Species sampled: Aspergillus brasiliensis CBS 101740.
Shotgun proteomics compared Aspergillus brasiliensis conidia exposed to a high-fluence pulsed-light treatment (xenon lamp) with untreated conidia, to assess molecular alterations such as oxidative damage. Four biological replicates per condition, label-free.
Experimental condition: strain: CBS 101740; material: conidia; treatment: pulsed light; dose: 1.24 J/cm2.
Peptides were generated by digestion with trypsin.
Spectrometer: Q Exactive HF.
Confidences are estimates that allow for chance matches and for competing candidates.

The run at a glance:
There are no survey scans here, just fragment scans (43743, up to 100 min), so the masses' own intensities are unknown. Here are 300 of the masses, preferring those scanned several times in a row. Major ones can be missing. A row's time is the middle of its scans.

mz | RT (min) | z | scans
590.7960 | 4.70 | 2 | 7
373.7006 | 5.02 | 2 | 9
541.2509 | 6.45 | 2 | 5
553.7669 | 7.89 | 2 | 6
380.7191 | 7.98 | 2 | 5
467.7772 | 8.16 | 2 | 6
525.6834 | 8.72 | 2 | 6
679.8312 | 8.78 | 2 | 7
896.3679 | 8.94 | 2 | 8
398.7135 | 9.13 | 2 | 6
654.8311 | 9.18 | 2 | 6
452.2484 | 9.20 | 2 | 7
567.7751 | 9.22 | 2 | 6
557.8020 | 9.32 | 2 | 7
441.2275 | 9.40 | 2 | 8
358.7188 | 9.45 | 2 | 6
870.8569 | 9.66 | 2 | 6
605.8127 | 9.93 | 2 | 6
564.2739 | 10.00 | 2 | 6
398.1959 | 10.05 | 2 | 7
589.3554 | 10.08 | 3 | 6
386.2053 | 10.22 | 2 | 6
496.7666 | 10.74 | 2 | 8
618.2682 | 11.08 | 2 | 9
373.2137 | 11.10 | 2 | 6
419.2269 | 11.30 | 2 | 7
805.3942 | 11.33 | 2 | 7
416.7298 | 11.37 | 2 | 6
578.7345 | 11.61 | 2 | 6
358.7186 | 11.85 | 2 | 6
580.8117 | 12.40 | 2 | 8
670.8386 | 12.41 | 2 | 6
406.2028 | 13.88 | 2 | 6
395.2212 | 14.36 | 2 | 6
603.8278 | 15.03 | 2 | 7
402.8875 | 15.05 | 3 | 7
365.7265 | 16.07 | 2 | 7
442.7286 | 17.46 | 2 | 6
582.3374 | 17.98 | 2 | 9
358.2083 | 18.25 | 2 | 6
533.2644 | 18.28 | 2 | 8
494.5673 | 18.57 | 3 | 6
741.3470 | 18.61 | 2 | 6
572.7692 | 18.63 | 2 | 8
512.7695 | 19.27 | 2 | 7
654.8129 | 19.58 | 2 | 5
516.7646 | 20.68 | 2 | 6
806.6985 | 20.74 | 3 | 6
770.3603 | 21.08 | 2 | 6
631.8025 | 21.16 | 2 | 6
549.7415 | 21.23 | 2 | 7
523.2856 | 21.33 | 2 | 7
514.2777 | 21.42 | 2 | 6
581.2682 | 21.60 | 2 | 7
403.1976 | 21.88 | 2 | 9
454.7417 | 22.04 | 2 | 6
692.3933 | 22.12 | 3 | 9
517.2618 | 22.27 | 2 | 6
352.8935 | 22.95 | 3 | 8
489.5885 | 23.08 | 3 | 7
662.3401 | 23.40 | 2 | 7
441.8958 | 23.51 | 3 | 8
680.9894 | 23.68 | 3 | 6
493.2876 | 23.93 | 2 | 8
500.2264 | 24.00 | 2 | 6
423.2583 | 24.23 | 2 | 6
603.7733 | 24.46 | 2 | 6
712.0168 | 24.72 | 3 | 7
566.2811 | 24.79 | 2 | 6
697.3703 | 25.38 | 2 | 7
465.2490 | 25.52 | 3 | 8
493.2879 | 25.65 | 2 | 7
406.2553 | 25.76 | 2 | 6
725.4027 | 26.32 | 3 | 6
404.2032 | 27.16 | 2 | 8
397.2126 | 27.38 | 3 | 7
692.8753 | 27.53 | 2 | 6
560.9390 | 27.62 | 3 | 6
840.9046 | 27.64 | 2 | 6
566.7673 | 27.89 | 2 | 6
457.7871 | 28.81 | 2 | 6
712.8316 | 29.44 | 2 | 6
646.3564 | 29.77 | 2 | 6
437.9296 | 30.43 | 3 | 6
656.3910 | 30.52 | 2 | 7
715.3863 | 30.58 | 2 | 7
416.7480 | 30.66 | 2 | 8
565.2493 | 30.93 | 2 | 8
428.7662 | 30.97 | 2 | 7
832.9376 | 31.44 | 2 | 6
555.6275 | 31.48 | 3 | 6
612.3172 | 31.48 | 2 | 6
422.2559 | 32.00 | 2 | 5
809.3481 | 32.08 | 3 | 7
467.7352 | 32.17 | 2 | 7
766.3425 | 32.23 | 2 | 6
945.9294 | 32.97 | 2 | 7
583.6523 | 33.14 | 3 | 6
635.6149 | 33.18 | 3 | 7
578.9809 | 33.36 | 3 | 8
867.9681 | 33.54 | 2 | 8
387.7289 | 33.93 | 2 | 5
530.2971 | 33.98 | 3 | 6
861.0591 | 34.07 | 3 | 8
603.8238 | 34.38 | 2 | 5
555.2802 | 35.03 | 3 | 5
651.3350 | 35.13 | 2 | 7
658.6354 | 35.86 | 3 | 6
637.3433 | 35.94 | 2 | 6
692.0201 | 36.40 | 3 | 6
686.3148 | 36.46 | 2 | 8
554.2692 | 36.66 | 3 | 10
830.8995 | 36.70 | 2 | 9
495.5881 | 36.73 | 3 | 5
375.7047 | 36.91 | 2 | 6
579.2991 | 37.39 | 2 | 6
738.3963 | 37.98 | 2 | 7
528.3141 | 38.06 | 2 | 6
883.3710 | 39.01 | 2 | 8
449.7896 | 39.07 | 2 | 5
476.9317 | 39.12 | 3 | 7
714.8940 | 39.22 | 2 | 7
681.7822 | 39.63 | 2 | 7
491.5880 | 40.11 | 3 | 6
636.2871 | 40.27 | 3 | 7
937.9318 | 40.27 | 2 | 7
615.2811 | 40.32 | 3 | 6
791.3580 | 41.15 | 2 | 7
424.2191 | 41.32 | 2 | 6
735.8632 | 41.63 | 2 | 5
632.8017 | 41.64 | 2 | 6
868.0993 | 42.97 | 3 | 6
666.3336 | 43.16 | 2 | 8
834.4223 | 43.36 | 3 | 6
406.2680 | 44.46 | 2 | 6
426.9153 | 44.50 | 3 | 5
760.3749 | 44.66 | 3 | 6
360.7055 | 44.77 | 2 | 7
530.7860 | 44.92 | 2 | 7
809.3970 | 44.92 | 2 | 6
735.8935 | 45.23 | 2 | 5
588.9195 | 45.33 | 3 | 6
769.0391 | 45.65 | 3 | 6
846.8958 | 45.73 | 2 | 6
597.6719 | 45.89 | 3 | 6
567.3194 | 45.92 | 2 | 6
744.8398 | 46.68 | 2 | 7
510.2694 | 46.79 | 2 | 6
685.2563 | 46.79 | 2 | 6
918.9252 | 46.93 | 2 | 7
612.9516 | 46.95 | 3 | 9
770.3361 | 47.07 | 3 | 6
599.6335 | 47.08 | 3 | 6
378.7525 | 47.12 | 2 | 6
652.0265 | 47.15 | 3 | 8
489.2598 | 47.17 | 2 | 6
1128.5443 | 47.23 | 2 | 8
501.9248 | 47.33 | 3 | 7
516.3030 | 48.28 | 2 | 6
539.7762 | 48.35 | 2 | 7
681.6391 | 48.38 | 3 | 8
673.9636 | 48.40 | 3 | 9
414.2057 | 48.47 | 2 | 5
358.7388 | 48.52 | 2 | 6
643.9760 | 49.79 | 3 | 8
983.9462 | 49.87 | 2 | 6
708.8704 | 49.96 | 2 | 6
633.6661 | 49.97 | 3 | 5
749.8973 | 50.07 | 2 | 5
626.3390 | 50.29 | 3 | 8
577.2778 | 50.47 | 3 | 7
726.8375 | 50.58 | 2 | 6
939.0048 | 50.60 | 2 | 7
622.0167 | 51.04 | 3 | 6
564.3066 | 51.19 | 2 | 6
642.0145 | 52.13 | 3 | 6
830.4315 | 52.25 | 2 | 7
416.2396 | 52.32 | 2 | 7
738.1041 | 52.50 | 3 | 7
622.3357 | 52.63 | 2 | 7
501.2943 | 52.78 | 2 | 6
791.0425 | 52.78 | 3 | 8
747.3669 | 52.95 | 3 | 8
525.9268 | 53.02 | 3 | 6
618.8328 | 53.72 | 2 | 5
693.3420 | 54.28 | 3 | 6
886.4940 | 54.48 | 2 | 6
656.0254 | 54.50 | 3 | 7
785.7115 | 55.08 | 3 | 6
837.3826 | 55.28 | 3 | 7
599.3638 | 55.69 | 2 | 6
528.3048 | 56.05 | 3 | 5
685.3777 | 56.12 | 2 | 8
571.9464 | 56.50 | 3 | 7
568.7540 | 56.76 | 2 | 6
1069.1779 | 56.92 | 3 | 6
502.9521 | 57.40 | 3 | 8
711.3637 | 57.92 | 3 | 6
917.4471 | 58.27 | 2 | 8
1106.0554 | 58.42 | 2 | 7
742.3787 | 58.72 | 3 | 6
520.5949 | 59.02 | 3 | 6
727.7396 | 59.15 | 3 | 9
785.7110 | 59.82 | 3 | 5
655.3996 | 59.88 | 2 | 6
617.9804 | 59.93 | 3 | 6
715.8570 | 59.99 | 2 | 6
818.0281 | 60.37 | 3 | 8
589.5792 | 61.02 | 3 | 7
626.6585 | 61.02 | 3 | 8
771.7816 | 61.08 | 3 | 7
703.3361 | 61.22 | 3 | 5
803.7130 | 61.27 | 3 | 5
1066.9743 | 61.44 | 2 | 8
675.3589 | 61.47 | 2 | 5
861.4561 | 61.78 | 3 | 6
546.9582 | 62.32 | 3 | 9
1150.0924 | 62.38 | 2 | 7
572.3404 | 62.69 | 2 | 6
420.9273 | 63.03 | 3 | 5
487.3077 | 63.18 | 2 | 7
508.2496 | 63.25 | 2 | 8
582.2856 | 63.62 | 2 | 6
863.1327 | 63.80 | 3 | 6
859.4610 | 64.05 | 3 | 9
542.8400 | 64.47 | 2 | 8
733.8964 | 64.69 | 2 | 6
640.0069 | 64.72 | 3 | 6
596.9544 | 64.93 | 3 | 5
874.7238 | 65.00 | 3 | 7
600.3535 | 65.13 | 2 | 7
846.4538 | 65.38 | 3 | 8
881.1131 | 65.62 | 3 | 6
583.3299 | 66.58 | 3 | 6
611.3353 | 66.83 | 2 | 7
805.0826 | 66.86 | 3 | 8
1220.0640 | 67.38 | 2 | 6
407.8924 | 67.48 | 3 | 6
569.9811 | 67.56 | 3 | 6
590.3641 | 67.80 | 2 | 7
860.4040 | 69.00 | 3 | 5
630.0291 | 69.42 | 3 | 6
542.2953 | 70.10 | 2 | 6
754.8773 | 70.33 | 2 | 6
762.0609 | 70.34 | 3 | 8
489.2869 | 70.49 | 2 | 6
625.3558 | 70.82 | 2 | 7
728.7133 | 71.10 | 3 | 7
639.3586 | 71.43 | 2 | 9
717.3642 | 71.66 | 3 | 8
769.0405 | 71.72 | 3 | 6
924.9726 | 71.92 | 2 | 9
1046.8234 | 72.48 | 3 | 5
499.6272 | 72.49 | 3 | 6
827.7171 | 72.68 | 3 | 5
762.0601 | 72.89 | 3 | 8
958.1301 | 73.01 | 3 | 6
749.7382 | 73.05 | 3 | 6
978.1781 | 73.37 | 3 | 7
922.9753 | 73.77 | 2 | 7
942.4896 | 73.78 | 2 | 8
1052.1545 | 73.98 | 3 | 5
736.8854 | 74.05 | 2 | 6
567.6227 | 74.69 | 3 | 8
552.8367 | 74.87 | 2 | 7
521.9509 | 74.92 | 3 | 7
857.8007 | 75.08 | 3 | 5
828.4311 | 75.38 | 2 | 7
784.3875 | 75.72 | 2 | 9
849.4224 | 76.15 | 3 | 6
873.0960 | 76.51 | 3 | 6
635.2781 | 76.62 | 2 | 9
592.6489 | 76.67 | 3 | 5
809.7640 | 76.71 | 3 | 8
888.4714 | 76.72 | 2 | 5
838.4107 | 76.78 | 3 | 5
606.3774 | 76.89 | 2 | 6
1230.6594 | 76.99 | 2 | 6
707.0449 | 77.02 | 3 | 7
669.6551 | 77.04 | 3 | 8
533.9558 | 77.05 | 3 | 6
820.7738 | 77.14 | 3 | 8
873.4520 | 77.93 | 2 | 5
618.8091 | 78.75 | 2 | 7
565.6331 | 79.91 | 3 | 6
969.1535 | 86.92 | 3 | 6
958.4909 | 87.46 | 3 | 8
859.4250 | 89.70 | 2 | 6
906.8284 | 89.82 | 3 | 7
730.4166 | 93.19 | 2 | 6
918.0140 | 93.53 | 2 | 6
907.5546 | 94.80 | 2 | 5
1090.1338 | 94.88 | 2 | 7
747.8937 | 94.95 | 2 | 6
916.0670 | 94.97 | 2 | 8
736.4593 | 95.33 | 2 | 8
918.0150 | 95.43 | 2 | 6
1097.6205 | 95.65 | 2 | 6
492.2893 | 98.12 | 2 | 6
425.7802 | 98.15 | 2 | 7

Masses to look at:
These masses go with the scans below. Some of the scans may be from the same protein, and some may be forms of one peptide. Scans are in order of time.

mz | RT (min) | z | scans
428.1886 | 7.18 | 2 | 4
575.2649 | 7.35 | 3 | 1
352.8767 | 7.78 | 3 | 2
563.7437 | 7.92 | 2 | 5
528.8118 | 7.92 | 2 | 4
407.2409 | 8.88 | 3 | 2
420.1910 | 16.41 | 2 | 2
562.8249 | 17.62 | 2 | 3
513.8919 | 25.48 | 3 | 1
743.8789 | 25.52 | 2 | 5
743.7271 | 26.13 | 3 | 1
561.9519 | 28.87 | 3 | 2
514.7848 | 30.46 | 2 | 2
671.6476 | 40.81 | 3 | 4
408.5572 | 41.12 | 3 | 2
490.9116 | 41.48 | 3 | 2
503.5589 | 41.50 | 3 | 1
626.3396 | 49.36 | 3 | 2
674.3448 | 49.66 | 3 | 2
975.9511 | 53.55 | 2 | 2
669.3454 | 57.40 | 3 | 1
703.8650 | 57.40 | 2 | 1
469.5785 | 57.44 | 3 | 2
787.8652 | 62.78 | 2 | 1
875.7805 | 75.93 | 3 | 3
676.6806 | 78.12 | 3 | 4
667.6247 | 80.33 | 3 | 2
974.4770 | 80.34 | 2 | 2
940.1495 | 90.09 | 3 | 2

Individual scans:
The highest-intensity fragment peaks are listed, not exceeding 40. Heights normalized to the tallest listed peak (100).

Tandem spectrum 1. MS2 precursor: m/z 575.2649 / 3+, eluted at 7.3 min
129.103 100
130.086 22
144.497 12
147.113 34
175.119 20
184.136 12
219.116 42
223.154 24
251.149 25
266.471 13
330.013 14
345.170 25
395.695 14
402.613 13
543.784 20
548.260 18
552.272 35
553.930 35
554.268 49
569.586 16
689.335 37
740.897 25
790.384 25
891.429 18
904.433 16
Explained peaks:
m/z 175.119: y1
m/z 552.272: y4
m/z 689.335: y5
m/z 345.170: y5++
m/z 790.384: y6
m/z 395.695: y6++
m/z 891.429: y7
m/z 553.930: prec-CH4SO+++
m/z 569.586: prec-NH3+++
m/z 554.268: prec-CH4SO+++ iso1
Matches:
1. TRDM[+15.9949]GGQATTHEFTR [0.90]
Source protein: Isocitrate dehydrogenase [NAD] subunit 1, mitochondrial (ASPBRDRAFT_129332, A0A1L9UGJ5)

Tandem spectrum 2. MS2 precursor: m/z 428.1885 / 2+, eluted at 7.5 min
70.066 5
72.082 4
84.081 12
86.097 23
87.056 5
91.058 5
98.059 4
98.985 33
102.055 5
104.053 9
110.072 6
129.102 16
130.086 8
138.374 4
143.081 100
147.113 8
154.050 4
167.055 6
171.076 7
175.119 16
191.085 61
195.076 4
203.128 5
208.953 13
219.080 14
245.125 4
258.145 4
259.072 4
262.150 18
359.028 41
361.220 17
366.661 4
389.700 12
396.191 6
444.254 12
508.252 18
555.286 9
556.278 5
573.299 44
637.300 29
Explained peaks:
m/z 175.119: y1
m/z 262.150: y2
m/z 361.220: y3
m/z 508.252: y4
m/z 637.300: y5
m/z 219.080: b2
m/z 245.125: y2-NH3
m/z 444.254: y4-CH4SO
m/z 573.299: y5-CH4SO
m/z 191.085: a2
m/z 396.191: prec-CH4SO++
m/z 72.082: imm(V)
m/z 102.055: imm(E)
m/z 104.053: imm(M)
Matches:
1. SMEM[+15.9949]VSR [0.99]
Source protein: Sphingolipid long chain base-responsive protein PIL1 (ASPBRDRAFT_673367, A0A1L9UMG1)

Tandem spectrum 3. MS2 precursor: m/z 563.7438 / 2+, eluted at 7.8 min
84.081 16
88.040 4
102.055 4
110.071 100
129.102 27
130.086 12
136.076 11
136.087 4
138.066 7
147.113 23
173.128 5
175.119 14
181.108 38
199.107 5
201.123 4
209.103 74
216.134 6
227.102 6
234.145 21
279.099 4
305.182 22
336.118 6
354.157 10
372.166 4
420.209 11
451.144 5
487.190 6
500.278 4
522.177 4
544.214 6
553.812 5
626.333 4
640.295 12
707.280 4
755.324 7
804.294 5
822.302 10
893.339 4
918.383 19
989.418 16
Explained peaks:
m/z 147.113: y1
m/z 234.145: y2
m/z 305.182: y3
m/z 420.209: y4
m/z 640.295: y6
m/z 755.324: y7
m/z 918.383: y8
m/z 989.418: y9
m/z 209.103: b2
m/z 372.166: b3
m/z 487.190: b4
m/z 544.214: b5
m/z 707.280: b6
m/z 822.302: b7
m/z 893.339: b8
m/z 129.102: y1-H2O
m/z 130.086: y1-NH3
m/z 216.134: y2-H2O
m/z 354.157: b3-H2O
m/z 804.294: b7-H2O
m/z 181.108: a2
m/z 279.099: internal YD
m/z 336.118: internal YDG
m/z 451.144: internal DGYD
m/z 84.081: imm(K-NH3)
m/z 88.040: imm(D)
m/z 110.071: imm(H)
m/z 136.076: imm(Y)
Matches:
1. HAYDGYDASK [0.99]
Source protein: Sphingolipid long chain base-responsive protein PIL1 (ASPBRDRAFT_673367, A0A1L9UMG1)

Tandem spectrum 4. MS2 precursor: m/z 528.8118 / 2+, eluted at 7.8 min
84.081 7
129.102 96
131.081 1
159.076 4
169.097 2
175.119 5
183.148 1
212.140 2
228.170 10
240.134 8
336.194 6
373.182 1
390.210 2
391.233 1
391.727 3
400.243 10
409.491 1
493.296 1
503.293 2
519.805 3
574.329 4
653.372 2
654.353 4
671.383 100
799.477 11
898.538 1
Explained peaks:
m/z 175.119: y1
m/z 390.210: y3
m/z 503.293: y4
m/z 574.329: y5
m/z 671.383: y6
m/z 336.194: y6++
m/z 799.477: y7
m/z 400.243: y7++
m/z 898.538: y8
m/z 493.296: y9++
m/z 159.076: b2
m/z 373.182: y3-NH3
m/z 653.372: y6-H2O
m/z 654.353: y6-NH3
m/z 391.233: y7-H2O++
m/z 391.727: y7-NH3++
m/z 240.134: b3-H2O
m/z 131.081: a2
m/z 519.805: prec-H2O++
m/z 169.097: internal PA
m/z 228.170: internal VK
m/z 84.081: imm(K-NH3)
Matches:
1. ASVKPALSQR [0.99]
Source protein: Sphingolipid long chain base-responsive protein PIL1 (ASPBRDRAFT_673367, A0A1L9UMG1)

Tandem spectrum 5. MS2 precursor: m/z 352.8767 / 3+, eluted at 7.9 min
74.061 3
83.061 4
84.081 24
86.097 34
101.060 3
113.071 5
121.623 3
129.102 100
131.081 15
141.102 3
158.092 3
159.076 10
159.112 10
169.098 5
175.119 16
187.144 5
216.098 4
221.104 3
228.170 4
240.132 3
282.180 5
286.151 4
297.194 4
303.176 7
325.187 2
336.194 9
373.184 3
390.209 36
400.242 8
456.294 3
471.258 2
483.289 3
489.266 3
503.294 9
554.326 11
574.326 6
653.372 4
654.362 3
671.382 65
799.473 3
The same neutral mass as scan 4, at another charge and at about the same time. Recurring here: that scan's y1, y3, y4, y5, y6, y6++, y7 and y7++.
Explained peaks:
m/z 175.119: y1
m/z 303.176: y2
m/z 390.209: y3
m/z 503.294: y4
m/z 574.326: y5
m/z 671.382: y6
m/z 336.194: y6++
m/z 799.473: y7
m/z 400.242: y7++
m/z 159.076: b2
m/z 483.289: b5
m/z 554.326: b6
m/z 158.092: y1-NH3
m/z 286.151: y2-NH3
m/z 373.184: y3-NH3
m/z 653.372: y6-H2O
m/z 654.362: y6-NH3
m/z 240.132: b3-H2O
m/z 131.081: a2
m/z 141.102: internal PA-CO
m/z 169.098: internal PA
m/z 216.098: internal SQ
m/z 228.170: internal VK
m/z 282.180: internal PAL
m/z 84.081: imm(K-NH3)
m/z 86.097: imm(L/I)
Matches:
1. ASVKPALSQR [0.99]
Source protein: Sphingolipid long chain base-responsive protein PIL1 (ASPBRDRAFT_673367, A0A1L9UMG1)

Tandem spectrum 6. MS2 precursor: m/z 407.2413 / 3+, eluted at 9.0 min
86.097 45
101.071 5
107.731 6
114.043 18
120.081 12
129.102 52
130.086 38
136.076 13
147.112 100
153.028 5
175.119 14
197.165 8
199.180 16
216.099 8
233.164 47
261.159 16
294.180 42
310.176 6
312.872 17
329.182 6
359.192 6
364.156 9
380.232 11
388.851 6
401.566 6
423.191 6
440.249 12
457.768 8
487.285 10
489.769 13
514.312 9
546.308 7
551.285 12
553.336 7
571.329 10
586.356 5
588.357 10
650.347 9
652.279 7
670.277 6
Explained peaks:
m/z 147.112: y1
m/z 423.191: y3
m/z 551.285: y4
m/z 650.347: y5
m/z 489.769: y8++
m/z 546.308: y9++
m/z 129.102: y1-H2O
m/z 130.086: y1-NH3
m/z 359.192: y3-CH4SO
m/z 487.285: y4-CH4SO
m/z 586.356: y5-CH4SO
m/z 457.768: y8-CH4SO++
m/z 514.312: y9-CH4SO++
m/z 440.249: b4-NH3
m/z 553.336: b5-NH3
m/z 401.566: prec-NH3+++
m/z 329.182: internal LSQ
m/z 86.097: imm(L/I)
m/z 101.071: imm(Q)
Matches:
1. KLSQLVKM[+15.9949]EK [0.99]
Source protein: Sphingolipid long chain base-responsive protein PIL1 (ASPBRDRAFT_673367, A0A1L9UMG1)

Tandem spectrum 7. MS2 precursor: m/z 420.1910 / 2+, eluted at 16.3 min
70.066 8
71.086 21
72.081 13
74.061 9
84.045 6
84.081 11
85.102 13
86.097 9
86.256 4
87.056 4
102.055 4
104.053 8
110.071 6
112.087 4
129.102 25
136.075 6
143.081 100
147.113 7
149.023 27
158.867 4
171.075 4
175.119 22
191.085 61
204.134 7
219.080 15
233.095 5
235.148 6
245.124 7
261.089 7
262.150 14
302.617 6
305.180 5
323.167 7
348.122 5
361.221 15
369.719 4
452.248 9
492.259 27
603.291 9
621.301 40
Compared with scan 2, this peptide measures about 16.00 Da lighter. Shared peaks include scan 2's b2, y1, y2 and y3. Moved by the same mass: scan 2's y4 to 492.259, y5 to 621.301.
Explained peaks:
m/z 175.119: y1
m/z 262.150: y2
m/z 361.221: y3
m/z 492.259: y4
m/z 621.301: y5
m/z 219.080: b2
m/z 348.122: b3
m/z 245.124: y2-NH3
m/z 603.291: y5-H2O
m/z 191.085: a2
m/z 233.095: internal ME-CO
m/z 261.089: internal ME
m/z 72.081: imm(V)
m/z 84.045: imm(E-H2O)
m/z 102.055: imm(E)
m/z 104.053: imm(M)
m/z 112.087: imm(R-NH3)
Matches:
1. SMEMVSR [0.95]
Source protein: Sphingolipid long chain base-responsive protein PIL1 (ASPBRDRAFT_673367, A0A1L9UMG1)

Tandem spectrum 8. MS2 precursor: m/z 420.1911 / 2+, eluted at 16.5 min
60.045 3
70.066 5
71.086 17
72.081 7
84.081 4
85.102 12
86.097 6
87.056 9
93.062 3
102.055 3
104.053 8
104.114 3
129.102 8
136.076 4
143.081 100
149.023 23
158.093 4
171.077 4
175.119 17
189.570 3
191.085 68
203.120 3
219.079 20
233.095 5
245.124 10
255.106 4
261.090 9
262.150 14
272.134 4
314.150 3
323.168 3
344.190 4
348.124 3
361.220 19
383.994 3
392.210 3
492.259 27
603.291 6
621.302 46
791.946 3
Same precursor as scan 7 and at about the same time. Shared peaks include scan 7's b2, b3, y1, y2, y3, y4 and y5.
Explained peaks:
m/z 175.119: y1
m/z 262.150: y2
m/z 361.220: y3
m/z 492.259: y4
m/z 621.302: y5
m/z 219.079: b2
m/z 348.124: b3
m/z 158.093: y1-NH3
m/z 245.124: y2-NH3
m/z 344.190: y3-NH3
m/z 603.291: y5-H2O
m/z 60.045: a1
m/z 191.085: a2
m/z 233.095: internal ME-CO
m/z 261.090: internal ME
m/z 72.081: imm(V)
m/z 102.055: imm(E)
m/z 104.053: imm(M)
Matches:
1. SMEMVSR [0.99]
Source protein: Sphingolipid long chain base-responsive protein PIL1 (ASPBRDRAFT_673367, A0A1L9UMG1)

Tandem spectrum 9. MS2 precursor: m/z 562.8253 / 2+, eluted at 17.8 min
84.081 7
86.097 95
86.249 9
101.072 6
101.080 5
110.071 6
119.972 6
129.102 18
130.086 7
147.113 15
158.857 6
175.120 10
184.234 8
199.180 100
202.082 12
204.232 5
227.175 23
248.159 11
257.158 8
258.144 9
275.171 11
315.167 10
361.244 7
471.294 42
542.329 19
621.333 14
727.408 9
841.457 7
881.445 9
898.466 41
Explained peaks:
m/z 147.113: y1
m/z 275.171: y2
m/z 471.294: y4
m/z 542.329: y5
m/z 727.408: y7
m/z 841.457: y8
m/z 898.466: y9
m/z 227.175: b2
m/z 129.102: y1-H2O
m/z 130.086: y1-NH3
m/z 257.158: y2-H2O
m/z 258.144: y2-NH3
m/z 881.445: y9-NH3
m/z 199.180: a2
m/z 84.081: imm(K-NH3)
m/z 86.097: imm(L/I)
m/z 101.072: imm(Q)
Matches:
1. LIGNGQAPVQK [0.99]
Source protein: Alcohol dehydrogenase-like N-terminal domain-containing protein (ASPBRDRAFT_45633, A0A1L9UCB3)

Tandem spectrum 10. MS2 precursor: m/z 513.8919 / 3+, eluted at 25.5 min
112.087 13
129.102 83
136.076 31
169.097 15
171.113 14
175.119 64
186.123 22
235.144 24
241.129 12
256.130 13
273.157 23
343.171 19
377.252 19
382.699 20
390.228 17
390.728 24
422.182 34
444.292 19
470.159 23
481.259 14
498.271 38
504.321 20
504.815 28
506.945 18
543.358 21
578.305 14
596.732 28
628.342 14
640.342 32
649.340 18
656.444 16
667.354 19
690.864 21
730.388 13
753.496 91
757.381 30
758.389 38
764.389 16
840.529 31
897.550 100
Explained peaks:
m/z 730.388: y7
m/z 343.171: b3
m/z 470.159: b7++
m/z 112.087: imm(R-NH3)
Matches:
1. GREEEREPVTVSV, carrying an iron(III) ion in place of three protons (+52.911 Da) at an undetermined site [0.40]
Source protein: Sphingolipid long chain base-responsive protein PIL1 (ASPBRDRAFT_673367, A0A1L9UMG1), if the peptide is right

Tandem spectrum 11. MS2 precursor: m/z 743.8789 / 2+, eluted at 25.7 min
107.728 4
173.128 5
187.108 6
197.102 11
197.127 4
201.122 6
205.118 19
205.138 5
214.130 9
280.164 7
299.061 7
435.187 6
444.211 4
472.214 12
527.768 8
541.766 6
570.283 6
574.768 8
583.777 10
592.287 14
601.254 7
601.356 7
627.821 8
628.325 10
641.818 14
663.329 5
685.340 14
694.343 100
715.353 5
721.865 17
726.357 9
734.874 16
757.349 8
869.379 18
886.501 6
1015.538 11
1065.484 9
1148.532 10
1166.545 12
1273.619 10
Explained peaks:
m/z 205.118: y2
m/z 601.356: y6
m/z 886.501: y8
m/z 1015.538: y9
m/z 1273.619: y11
m/z 214.130: b2
m/z 472.214: b4
m/z 601.254: b5
m/z 757.349: b6
m/z 541.766: b9++
m/z 592.287: b10++
m/z 641.818: b11++
m/z 685.340: b12++
m/z 187.108: y2-H2O
m/z 197.102: b2-NH3
m/z 869.379: b7-NH3
m/z 435.187: b7-NH3++
m/z 1065.484: b9-NH3
m/z 1166.545: b10-NH3
m/z 583.777: b10-NH3++
m/z 734.874: prec-H2O++
m/z 173.128: internal VT-CO
m/z 197.127: internal PV
m/z 201.122: internal VT
Matches:
1. GREEEREPVTVSV [0.99]
Source protein: Sphingolipid long chain base-responsive protein PIL1 (ASPBRDRAFT_673367, A0A1L9UMG1)

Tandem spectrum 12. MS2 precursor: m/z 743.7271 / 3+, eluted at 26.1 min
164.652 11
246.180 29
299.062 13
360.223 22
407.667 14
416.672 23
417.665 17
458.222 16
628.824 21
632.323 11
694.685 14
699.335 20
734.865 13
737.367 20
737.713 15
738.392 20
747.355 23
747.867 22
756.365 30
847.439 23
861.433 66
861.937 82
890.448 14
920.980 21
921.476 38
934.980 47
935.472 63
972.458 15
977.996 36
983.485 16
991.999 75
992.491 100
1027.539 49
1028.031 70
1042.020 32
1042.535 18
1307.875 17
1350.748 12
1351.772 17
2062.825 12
Explained peaks: no ion series assigned
Matches: unassigned

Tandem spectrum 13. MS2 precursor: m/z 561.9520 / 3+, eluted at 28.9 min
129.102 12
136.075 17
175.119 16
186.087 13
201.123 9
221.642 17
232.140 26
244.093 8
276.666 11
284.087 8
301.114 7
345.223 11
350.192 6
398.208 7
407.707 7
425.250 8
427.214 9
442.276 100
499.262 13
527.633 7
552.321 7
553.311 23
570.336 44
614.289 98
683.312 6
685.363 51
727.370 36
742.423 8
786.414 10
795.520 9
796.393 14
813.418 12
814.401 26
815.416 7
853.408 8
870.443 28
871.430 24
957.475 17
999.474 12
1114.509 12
Explained peaks:
m/z 175.119: y1
m/z 232.140: y2
m/z 345.223: y3
m/z 442.276: y4
m/z 221.642: y4++
m/z 570.336: y5
m/z 685.363: y6
m/z 813.418: y7
m/z 870.443: y8
m/z 957.475: y9
m/z 499.262: b5
m/z 614.289: b6
m/z 727.370: b7
m/z 814.401: b8
m/z 407.707: b8++
m/z 871.430: b9
m/z 1114.509: b11
m/z 425.250: y4-NH3
m/z 553.311: y5-NH3
m/z 398.208: y7-H2O++
m/z 796.393: b8-H2O
m/z 853.408: b9-H2O
m/z 427.214: b9-H2O++
m/z 786.414: a8
m/z 186.087: internal GQ
m/z 201.123: internal LS
m/z 244.093: internal QD
m/z 301.114: internal GQD
Matches:
1. GREGVDLSGQDQPLGR [0.99]
Source protein: Sphingolipid long chain base-responsive protein PIL1 (ASPBRDRAFT_673367, A0A1L9UMG1)

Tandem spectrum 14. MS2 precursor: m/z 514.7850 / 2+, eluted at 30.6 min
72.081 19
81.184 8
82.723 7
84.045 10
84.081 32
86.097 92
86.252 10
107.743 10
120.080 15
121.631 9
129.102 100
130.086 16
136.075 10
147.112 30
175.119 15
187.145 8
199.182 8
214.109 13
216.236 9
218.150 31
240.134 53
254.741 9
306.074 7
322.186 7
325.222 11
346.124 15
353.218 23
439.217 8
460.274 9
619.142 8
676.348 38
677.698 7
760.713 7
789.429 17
Explained peaks:
m/z 147.112: y1
m/z 218.150: y2
m/z 460.274: y4
m/z 676.348: y6
m/z 789.429: y7
m/z 240.134: b2
m/z 353.218: b3
m/z 129.102: y1-H2O
m/z 130.086: y1-NH3
m/z 84.045: a1
m/z 325.222: a3
m/z 346.124: internal TDE
m/z 84.081: imm(K-NH3)
m/z 86.097: imm(L/I)
Matches:
1. [-17.0265]-QKITDEIAK [0.99]
Source protein: Sphingolipid long chain base-responsive protein PIL1 (ASPBRDRAFT_673367, A0A1L9UMG1)

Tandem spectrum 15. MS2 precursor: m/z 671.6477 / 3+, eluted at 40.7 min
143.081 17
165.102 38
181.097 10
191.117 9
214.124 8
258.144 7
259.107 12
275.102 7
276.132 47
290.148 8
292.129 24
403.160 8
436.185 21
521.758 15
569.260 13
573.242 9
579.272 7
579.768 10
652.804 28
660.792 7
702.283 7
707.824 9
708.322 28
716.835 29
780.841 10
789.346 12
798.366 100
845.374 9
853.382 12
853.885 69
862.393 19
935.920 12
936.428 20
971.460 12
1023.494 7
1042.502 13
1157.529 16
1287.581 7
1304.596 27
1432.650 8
Explained peaks:
m/z 436.185: y3
m/z 573.242: y4
m/z 702.283: y5
m/z 971.460: y7
m/z 1042.502: y8
m/z 521.758: y8++
m/z 1157.529: y9
m/z 579.272: y9++
m/z 1304.596: y10
m/z 652.804: y10++
m/z 1432.650: y11
m/z 716.835: y11++
m/z 798.366: y12++
m/z 862.393: y13++
m/z 935.920: y14++
m/z 143.081: b2
m/z 290.148: b3
m/z 258.144: y2-H2O
m/z 1287.581: y10-NH3
m/z 707.824: y11-H2O++
m/z 708.322: y11-NH3++
m/z 789.346: y12-H2O++
m/z 853.382: y13-H2O++
m/z 853.885: y13-NH3++
m/z 276.132: internal FQ
m/z 292.129: internal QY
m/z 936.428: y14++ iso1
Matches:
1. AAFQYQFDALREHC[+57.0215]EK [0.99]
Source protein: Sphingolipid long chain base-responsive protein PIL1 (ASPBRDRAFT_673367, A0A1L9UMG1)

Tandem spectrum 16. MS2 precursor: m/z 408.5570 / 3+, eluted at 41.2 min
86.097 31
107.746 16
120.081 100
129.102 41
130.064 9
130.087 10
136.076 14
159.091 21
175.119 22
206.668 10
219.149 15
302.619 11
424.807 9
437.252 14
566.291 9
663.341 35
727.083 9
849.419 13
Explained peaks:
m/z 175.119: y1
m/z 437.252: y3
m/z 566.291: y4
m/z 663.341: y5
m/z 849.419: y6
m/z 219.149: a2
m/z 120.081: imm(F)
m/z 136.076: imm(Y)
m/z 159.091: imm(W)
Matches:
1. FVKWPEYVR [0.99]
Source protein: 60S ribosomal protein L7A (ASPBRDRAFT_73682, A0A1L9UNP3)

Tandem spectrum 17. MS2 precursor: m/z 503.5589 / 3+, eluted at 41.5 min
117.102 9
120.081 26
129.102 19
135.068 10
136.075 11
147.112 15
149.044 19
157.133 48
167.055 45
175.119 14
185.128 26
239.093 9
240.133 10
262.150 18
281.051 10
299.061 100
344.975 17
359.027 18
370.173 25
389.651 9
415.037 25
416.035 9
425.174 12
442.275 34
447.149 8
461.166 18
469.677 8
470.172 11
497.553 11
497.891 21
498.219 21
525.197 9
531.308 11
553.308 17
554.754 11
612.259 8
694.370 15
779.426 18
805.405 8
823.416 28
Explained peaks:
m/z 175.119: y1
m/z 442.275: y4
m/z 498.219: y9++
m/z 554.754: y10++
m/z 553.308: y5-NH3
m/z 497.553: prec-H2O+++
Matches:
1. EGVDLSGQDQPLGR with a calcium ion in place of two protons (+37.947 Da); the site is not settled [0.40]
Source protein: Sphingolipid long chain base-responsive protein PIL1 (ASPBRDRAFT_673367, A0A1L9UMG1), if the peptide is right

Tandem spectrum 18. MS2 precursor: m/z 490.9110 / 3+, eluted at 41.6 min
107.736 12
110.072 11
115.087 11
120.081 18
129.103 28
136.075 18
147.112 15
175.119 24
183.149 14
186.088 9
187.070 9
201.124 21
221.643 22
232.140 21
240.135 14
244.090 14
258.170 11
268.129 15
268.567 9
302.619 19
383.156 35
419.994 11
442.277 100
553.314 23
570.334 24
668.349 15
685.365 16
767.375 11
Compared with scan 13, this peptide measures about 213.12 Da lighter. Shared peaks include scan 13's y1, y2, y4, y4++, y5 and y6.
Explained peaks:
m/z 175.119: y1
m/z 232.140: y2
m/z 442.277: y4
m/z 221.643: y4++
m/z 570.334: y5
m/z 685.365: y6
m/z 187.070: b2
m/z 553.314: y5-NH3
m/z 268.129: b3-H2O
m/z 383.156: b4-H2O
m/z 186.088: internal GQ
m/z 201.124: internal LS
Matches:
1. EGVDLSGQDQPLGR [0.90]
Source protein: Sphingolipid long chain base-responsive protein PIL1 (ASPBRDRAFT_673367, A0A1L9UMG1)

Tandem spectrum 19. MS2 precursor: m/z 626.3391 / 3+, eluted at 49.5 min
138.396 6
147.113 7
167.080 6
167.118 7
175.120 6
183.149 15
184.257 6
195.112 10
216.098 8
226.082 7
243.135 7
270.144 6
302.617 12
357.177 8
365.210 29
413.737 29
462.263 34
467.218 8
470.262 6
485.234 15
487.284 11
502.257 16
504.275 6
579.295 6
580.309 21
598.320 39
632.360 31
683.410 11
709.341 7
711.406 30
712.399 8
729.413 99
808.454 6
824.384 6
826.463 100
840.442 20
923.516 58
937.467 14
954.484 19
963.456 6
Explained peaks:
m/z 147.113: y1
m/z 632.360: y6
m/z 729.413: y7
m/z 365.210: y7++
m/z 826.463: y8
m/z 413.737: y8++
m/z 923.516: y9
m/z 462.263: y9++
m/z 470.262: b5
m/z 598.320: b6
m/z 711.406: b7
m/z 840.442: b8
m/z 954.484: b9
m/z 808.454: y8-H2O
m/z 580.309: b6-H2O
m/z 937.467: b9-NH3
m/z 183.149: a2
m/z 683.410: a7
m/z 167.118: internal PP-CO
m/z 195.112: internal PP
m/z 216.098: internal SQ
m/z 243.135: internal IE
m/z 270.144: internal PTA
m/z 357.177: internal IEN
m/z 485.234: internal QIEN
Matches:
1. LPTASQIENPPPPLSSTK [0.98]
Source protein: Sphingolipid long chain base-responsive protein PIL1 (ASPBRDRAFT_673367, A0A1L9UMG1)

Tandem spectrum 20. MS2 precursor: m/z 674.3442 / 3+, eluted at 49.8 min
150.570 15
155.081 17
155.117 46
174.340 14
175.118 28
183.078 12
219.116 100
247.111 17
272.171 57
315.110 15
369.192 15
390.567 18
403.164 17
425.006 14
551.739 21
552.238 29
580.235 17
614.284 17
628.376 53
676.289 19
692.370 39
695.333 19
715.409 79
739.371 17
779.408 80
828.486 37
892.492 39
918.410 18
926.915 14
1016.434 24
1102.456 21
Explained peaks:
m/z 175.118: y1
m/z 692.370: y6
m/z 779.408: y7
m/z 892.492: y8
m/z 614.284: b6
m/z 1016.434: b10
m/z 628.376: y6-CH4SO
m/z 715.409: y7-CH4SO
m/z 828.486: y8-CH4SO
m/z 403.164: internal PSAM[+15.9949]
Matches:
1. GKDQANPSAM[+15.9949]ILSGSM[+15.9949]LLR [0.90]
Source protein: Isocitrate dehydrogenase [NAD] subunit 1, mitochondrial (ASPBRDRAFT_129332, A0A1L9UGJ5)

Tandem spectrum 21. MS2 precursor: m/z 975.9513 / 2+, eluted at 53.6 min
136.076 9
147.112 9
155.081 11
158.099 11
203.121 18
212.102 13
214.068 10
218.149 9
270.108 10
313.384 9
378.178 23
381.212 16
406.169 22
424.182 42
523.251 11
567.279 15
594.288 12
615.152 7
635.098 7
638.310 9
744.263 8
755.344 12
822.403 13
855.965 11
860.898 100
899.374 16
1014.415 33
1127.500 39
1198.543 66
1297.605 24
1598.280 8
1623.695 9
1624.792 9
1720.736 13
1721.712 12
Explained peaks:
m/z 147.112: y1
m/z 218.149: y2
m/z 381.212: y3
m/z 567.279: y5
m/z 638.310: y6
m/z 1014.415: y9
m/z 1127.500: y10
m/z 1198.543: y11
m/z 1297.605: y12
m/z 755.344: y14++
m/z 860.898: y17++
m/z 203.121: a2
m/z 155.081: internal PG
m/z 212.102: internal PGG
m/z 270.108: internal GPD
m/z 424.182: internal PGGPD
m/z 523.251: internal PGGPDV
m/z 136.076: imm(Y)
Matches:
1. MVPGGPDVALDC[+57.0215]TAGEYAK [0.99]
Source protein: Alcohol dehydrogenase-like N-terminal domain-containing protein (ASPBRDRAFT_45633, A0A1L9UCB3)

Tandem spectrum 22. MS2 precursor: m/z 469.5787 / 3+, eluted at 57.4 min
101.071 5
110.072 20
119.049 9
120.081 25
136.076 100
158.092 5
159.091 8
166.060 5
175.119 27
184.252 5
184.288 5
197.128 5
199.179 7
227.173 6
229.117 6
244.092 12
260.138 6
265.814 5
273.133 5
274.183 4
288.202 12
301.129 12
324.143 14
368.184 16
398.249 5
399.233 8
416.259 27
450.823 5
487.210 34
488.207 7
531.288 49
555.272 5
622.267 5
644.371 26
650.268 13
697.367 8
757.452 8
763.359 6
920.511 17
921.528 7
Explained peaks:
m/z 175.119: y1
m/z 288.202: y2
m/z 416.259: y3
m/z 531.288: y4
m/z 644.371: y5
m/z 757.452: y6
m/z 920.511: y7
m/z 487.210: b3
m/z 650.268: b4
m/z 763.359: b5
m/z 158.092: y1-NH3
m/z 398.249: y3-H2O
m/z 399.233: y3-NH3
m/z 199.179: internal LL-CO
m/z 227.173: internal LL
m/z 229.117: internal LD
m/z 244.092: internal DQ
m/z 273.133: internal HY-CO
m/z 301.129: internal HY
m/z 324.143: internal WH
m/z 101.071: imm(Q)
m/z 110.072: imm(H)
m/z 136.076: imm(Y)
m/z 159.091: imm(W)
Matches:
1. YWHYLLDQIR [0.99]
Source protein: Alcohol dehydrogenase-like N-terminal domain-containing protein (ASPBRDRAFT_45633, A0A1L9UCB3)

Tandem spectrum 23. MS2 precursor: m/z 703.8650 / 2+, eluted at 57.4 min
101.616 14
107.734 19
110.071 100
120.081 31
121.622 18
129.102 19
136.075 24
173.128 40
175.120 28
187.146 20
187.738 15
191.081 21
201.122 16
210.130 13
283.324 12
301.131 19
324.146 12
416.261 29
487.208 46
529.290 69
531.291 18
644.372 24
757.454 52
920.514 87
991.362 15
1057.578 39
Same neutral mass as scan 22, at another charge and at about the same time. Recurring here: that scan's b3, y1, y3, y4, y5, y6 and y7.
Explained peaks:
m/z 175.120: y1
m/z 416.261: y3
m/z 531.291: y4
m/z 644.372: y5
m/z 757.454: y6
m/z 920.514: y7
m/z 1057.578: y8
m/z 529.290: y8++
m/z 487.208: b3
m/z 301.131: internal HY
m/z 324.146: internal WH
m/z 110.071: imm(H)
m/z 136.075: imm(Y)
Matches:
1. YWHYLLDQIR [0.99]
Source protein: Alcohol dehydrogenase-like N-terminal domain-containing protein (ASPBRDRAFT_45633, A0A1L9UCB3)

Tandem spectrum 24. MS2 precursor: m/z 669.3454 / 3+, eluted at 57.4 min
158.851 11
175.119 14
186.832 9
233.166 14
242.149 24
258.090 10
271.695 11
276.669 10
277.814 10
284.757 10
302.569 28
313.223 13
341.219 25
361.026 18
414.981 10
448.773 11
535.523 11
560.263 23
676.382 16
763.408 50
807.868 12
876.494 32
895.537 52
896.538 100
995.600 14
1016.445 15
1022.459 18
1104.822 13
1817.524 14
Explained peaks:
m/z 175.119: y1
m/z 676.382: y6
m/z 763.408: y7
m/z 876.494: y8
m/z 1016.445: b10
Matches:
1. GKDQANPSAM[+15.9949]ILSGSMLLR with an M+1 precursor [0.90]
Source protein: Isocitrate dehydrogenase [NAD] subunit 1, mitochondrial (ASPBRDRAFT_129332, A0A1L9UGJ5)

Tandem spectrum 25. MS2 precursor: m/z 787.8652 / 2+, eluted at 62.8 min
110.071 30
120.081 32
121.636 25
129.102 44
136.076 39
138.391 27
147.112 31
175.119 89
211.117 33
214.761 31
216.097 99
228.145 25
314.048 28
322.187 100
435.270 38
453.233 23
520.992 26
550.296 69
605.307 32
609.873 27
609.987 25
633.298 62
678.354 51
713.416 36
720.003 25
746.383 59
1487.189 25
Explained peaks: no ion series assigned
Matches: unidentified

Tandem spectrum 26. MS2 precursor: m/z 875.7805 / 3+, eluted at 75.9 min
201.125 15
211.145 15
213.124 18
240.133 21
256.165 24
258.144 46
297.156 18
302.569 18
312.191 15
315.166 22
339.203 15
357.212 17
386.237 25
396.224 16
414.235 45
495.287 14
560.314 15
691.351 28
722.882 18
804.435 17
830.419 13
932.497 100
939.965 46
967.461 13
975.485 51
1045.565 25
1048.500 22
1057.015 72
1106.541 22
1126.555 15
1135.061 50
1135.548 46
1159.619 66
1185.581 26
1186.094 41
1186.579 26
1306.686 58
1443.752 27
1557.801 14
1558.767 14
Explained peaks:
m/z 560.314: y5
m/z 691.351: y6
m/z 932.497: y9
m/z 1045.565: y10
m/z 1159.619: y11
m/z 1306.686: y12
m/z 1443.752: y13
m/z 1557.801: y14
m/z 939.965: y17++
m/z 975.485: y18++
m/z 1057.015: y19++
m/z 1106.541: y20++
m/z 1135.061: y21++
m/z 1185.581: y22++
m/z 256.165: b3
m/z 357.212: b4
m/z 414.235: b5
m/z 804.435: b9
m/z 1048.500: y19-NH3++
m/z 1126.555: y21-NH3++
m/z 339.203: b4-H2O
m/z 396.224: b5-H2O
m/z 495.287: b6-H2O
m/z 386.237: a5
m/z 201.125: internal VT
m/z 240.133: internal GVT-H2O
m/z 258.144: internal GVT
m/z 315.166: internal GVTG
Matches:
1. VGVTGVYAGYTNHFNIGALMQTGVR [0.99]
Source protein: Alcohol dehydrogenase-like N-terminal domain-containing protein (ASPBRDRAFT_45633, A0A1L9UCB3)

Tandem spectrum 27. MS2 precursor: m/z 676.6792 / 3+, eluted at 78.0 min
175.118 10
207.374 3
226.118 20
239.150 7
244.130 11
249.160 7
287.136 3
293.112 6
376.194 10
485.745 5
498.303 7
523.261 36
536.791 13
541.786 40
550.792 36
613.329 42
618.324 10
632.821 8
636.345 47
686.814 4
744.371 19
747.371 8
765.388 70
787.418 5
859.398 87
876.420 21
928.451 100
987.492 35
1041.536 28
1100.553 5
Explained peaks:
m/z 175.118: y1
m/z 376.194: y3
m/z 523.261: y4
m/z 636.345: y5
m/z 765.388: y6
m/z 928.451: y7
m/z 1041.536: y8
m/z 498.303: b4
m/z 613.329: b5
m/z 744.371: b6
m/z 859.398: b7
m/z 987.492: b8
m/z 550.792: b9++
m/z 747.371: y6-H2O
m/z 239.150: b2-NH3
m/z 541.786: b9-H2O++
m/z 244.130: internal DK
m/z 293.112: internal YE
Matches:
1. VRLEDMDKLYELFSNR [0.99]
Source protein: Alcohol dehydrogenase-like N-terminal domain-containing protein (ASPBRDRAFT_45633, A0A1L9UCB3)

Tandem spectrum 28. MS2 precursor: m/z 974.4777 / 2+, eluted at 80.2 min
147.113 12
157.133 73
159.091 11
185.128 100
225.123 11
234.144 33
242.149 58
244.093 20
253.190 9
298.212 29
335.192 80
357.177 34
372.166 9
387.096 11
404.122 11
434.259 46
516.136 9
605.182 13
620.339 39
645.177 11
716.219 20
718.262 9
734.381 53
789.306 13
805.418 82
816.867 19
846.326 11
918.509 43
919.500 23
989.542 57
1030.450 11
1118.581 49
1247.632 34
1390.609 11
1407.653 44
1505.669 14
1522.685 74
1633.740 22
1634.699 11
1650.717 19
Explained peaks:
m/z 147.113: y1
m/z 234.144: y2
m/z 335.192: y3
m/z 434.259: y4
m/z 620.339: y5
m/z 734.381: y6
m/z 805.418: y7
m/z 918.509: y8
m/z 989.542: y9
m/z 1118.581: y10
m/z 1247.632: y11
m/z 1407.653: y12
m/z 1522.685: y13
m/z 185.128: b2
m/z 298.212: b3
m/z 1030.450: b9
m/z 816.867: y14-H2O++
m/z 157.133: a2
m/z 242.149: internal IQ
m/z 244.093: internal QD
m/z 357.177: internal IQD
m/z 372.166: internal ANW
m/z 404.122: internal QDC[+57.0215]
m/z 159.091: imm(W)
Matches:
1. AIIQDC[+57.0215]EEALANWVTSK [0.99]
Source protein: Sphingolipid long chain base-responsive protein PIL1 (ASPBRDRAFT_673367, A0A1L9UMG1)

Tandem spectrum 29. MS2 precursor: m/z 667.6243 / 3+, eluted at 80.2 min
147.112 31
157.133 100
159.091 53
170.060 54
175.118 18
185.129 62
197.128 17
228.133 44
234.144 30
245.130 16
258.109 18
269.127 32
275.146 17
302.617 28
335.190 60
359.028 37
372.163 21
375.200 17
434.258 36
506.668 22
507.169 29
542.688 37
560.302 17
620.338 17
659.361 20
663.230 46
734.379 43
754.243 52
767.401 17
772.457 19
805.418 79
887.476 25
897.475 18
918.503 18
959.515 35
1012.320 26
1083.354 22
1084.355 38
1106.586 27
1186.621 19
Against scan 28, this peptide measures about 52.91 Da heavier. Shared peaks include scan 28's y1, y2, y3, y4, y5, y6, y7 and y8. Shifted by that mass: that scan's b9 to 1083.354.
Explained peaks:
m/z 147.112: y1
m/z 234.144: y2
m/z 335.190: y3
m/z 434.258: y4
m/z 620.338: y5
m/z 734.379: y6
m/z 805.418: y7
m/z 918.503: y8
m/z 185.129: b2
m/z 754.243: b6
m/z 1012.320: b8
m/z 1083.354: b9
m/z 157.133: a2
m/z 372.163: internal ANW
m/z 159.091: imm(W)
Matches:
1. AIIQDC[+57.0215]EEALANWVTSK and an iron(III) ion in place of three protons (+52.911 Da), position not fixed by the fragments [0.90]
Source protein: Sphingolipid long chain base-responsive protein PIL1 (ASPBRDRAFT_673367, A0A1L9UMG1)

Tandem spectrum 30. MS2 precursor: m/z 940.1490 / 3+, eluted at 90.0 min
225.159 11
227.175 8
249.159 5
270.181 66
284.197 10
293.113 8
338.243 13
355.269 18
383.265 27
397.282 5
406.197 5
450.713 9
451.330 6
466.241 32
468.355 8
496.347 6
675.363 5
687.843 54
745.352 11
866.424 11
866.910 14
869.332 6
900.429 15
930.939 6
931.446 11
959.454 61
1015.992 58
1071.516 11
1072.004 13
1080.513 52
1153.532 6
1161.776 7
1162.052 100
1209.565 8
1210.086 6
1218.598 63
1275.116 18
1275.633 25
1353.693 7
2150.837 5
Explained peaks:
m/z 466.241: y3
m/z 900.429: y6
m/z 450.713: y6++
m/z 687.843: y10++
m/z 745.352: y11++
m/z 866.424: y13++
m/z 930.939: y14++
m/z 959.454: y15++
m/z 1015.992: y16++
m/z 1080.513: y17++
m/z 1162.052: y18++
m/z 1218.598: y19++
m/z 1275.116: y20++
m/z 270.181: b3
m/z 383.265: b4
m/z 496.347: b5
m/z 1071.516: y17-H2O++
m/z 1072.004: y17-NH3++
m/z 1153.532: y18-NH3++
m/z 1209.565: y19-H2O++
m/z 1210.086: y19-NH3++
m/z 355.269: a4
m/z 468.355: a5
m/z 227.175: internal LL
m/z 293.113: internal YE
m/z 406.197: internal LYE
m/z 931.446: y14++ iso1
Matches:
1. LGVLLYEIGELEDLFVDRYDQYR [0.99]
Source protein: Sphingolipid long chain base-responsive protein PIL1 (ASPBRDRAFT_673367, A0A1L9UMG1)

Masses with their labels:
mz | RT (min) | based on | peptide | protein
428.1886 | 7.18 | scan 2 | SMEM[+15.9949]VSR | Sphingolipid long chain base-responsive protein PIL1 (A0A1L9UMG1)
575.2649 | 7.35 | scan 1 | TRDM[+15.9949]GGQATTHEFTR | Isocitrate dehydrogenase [NAD] subunit 1, mitochondrial (A0A1L9UGJ5)
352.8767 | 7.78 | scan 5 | ASVKPALSQR | Sphingolipid long chain base-responsive protein PIL1 (A0A1L9UMG1)
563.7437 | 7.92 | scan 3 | HAYDGYDASK | Sphingolipid long chain base-responsive protein PIL1 (A0A1L9UMG1)
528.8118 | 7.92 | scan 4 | ASVKPALSQR | Sphingolipid long chain base-responsive protein PIL1 (A0A1L9UMG1)
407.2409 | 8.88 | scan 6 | KLSQLVKM[+15.9949]EK | Sphingolipid long chain base-responsive protein PIL1 (A0A1L9UMG1)
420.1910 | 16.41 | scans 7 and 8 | SMEMVSR | Sphingolipid long chain base-responsive protein PIL1 (A0A1L9UMG1)
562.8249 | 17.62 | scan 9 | LIGNGQAPVQK | Alcohol dehydrogenase-like N-terminal domain-containing protein (A0A1L9UCB3)
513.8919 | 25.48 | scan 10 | GREEEREPVTVSV with an iron(III) ion in place of three protons (+52.911 Da) (unlocalised) (only a guess) | Sphingolipid long chain base-responsive protein PIL1 (A0A1L9UMG1), if the peptide is right
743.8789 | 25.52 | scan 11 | GREEEREPVTVSV | Sphingolipid long chain base-responsive protein PIL1 (A0A1L9UMG1)
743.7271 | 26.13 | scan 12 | unknown | -
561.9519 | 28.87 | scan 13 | GREGVDLSGQDQPLGR | Sphingolipid long chain base-responsive protein PIL1 (A0A1L9UMG1)
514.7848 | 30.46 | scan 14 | [-17.0265]-QKITDEIAK | Sphingolipid long chain base-responsive protein PIL1 (A0A1L9UMG1)
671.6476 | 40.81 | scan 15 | AAFQYQFDALREHC[+57.0215]EK | Sphingolipid long chain base-responsive protein PIL1 (A0A1L9UMG1)
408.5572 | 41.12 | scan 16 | FVKWPEYVR | 60S ribosomal protein L7A (A0A1L9UNP3)
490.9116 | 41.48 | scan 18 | EGVDLSGQDQPLGR | Sphingolipid long chain base-responsive protein PIL1 (A0A1L9UMG1)
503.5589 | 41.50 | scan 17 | EGVDLSGQDQPLGR plus a calcium ion in place of two protons (+37.947 Da), site not determined (only a guess) | Sphingolipid long chain base-responsive protein PIL1 (A0A1L9UMG1), if the peptide is right
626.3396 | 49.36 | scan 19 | LPTASQIENPPPPLSSTK | Sphingolipid long chain base-responsive protein PIL1 (A0A1L9UMG1)
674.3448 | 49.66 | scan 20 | GKDQANPSAM[+15.9949]ILSGSM[+15.9949]LLR | Isocitrate dehydrogenase [NAD] subunit 1, mitochondrial (A0A1L9UGJ5)
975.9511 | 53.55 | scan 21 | MVPGGPDVALDC[+57.0215]TAGEYAK | Alcohol dehydrogenase-like N-terminal domain-containing protein (A0A1L9UCB3)
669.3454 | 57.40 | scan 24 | GKDQANPSAM[+15.9949]ILSGSMLLR with an M+1 precursor | Isocitrate dehydrogenase [NAD] subunit 1, mitochondrial (A0A1L9UGJ5)
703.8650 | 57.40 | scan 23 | YWHYLLDQIR | Alcohol dehydrogenase-like N-terminal domain-containing protein (A0A1L9UCB3)
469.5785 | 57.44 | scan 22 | YWHYLLDQIR | Alcohol dehydrogenase-like N-terminal domain-containing protein (A0A1L9UCB3)
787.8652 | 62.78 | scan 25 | unknown | -
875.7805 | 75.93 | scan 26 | VGVTGVYAGYTNHFNIGALMQTGVR | Alcohol dehydrogenase-like N-terminal domain-containing protein (A0A1L9UCB3)
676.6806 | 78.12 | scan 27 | VRLEDMDKLYELFSNR | Alcohol dehydrogenase-like N-terminal domain-containing protein (A0A1L9UCB3)
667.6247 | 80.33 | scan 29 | AIIQDC[+57.0215]EEALANWVTSK and an iron(III) ion in place of three protons (+52.911 Da), position not fixed by the fragments | Sphingolipid long chain base-responsive protein PIL1 (A0A1L9UMG1)
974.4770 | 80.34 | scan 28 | AIIQDC[+57.0215]EEALANWVTSK | Sphingolipid long chain base-responsive protein PIL1 (A0A1L9UMG1)
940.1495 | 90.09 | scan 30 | LGVLLYEIGELEDLFVDRYDQYR | Sphingolipid long chain base-responsive protein PIL1 (A0A1L9UMG1)

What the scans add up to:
- Scans 1, 20 and 24: 2 peptides of Isocitrate dehydrogenase [NAD] subunit 1, mitochondrial (ASPBRDRAFT_129332, A0A1L9UGJ5). These scans cover residues 317-335 and 361-375 of its 385 residues.
- Scans 2, 3, 4, 5, 6, 7, 8, 11, 13, 14, 15, 18, 19, 28, 29 and 30: 12 peptides of Sphingolipid long chain base-responsive protein PIL1 (ASPBRDRAFT_673367, A0A1L9UMG1). These scans cover residues 12-29, 58-67, 72-78, 105-127, 148-156, 198-213, 240-276, 290-305 and 337-349 of its 349 residues. Scans 10 and 17 may belong here too.
- Scans 9, 21, 22, 23, 26 and 27: 5 peptides of Alcohol dehydrogenase-like N-terminal domain-containing protein (ASPBRDRAFT_45633, A0A1L9UCB3). These scans cover residues 295-313, 346-391 and 405-420 of its 447 residues.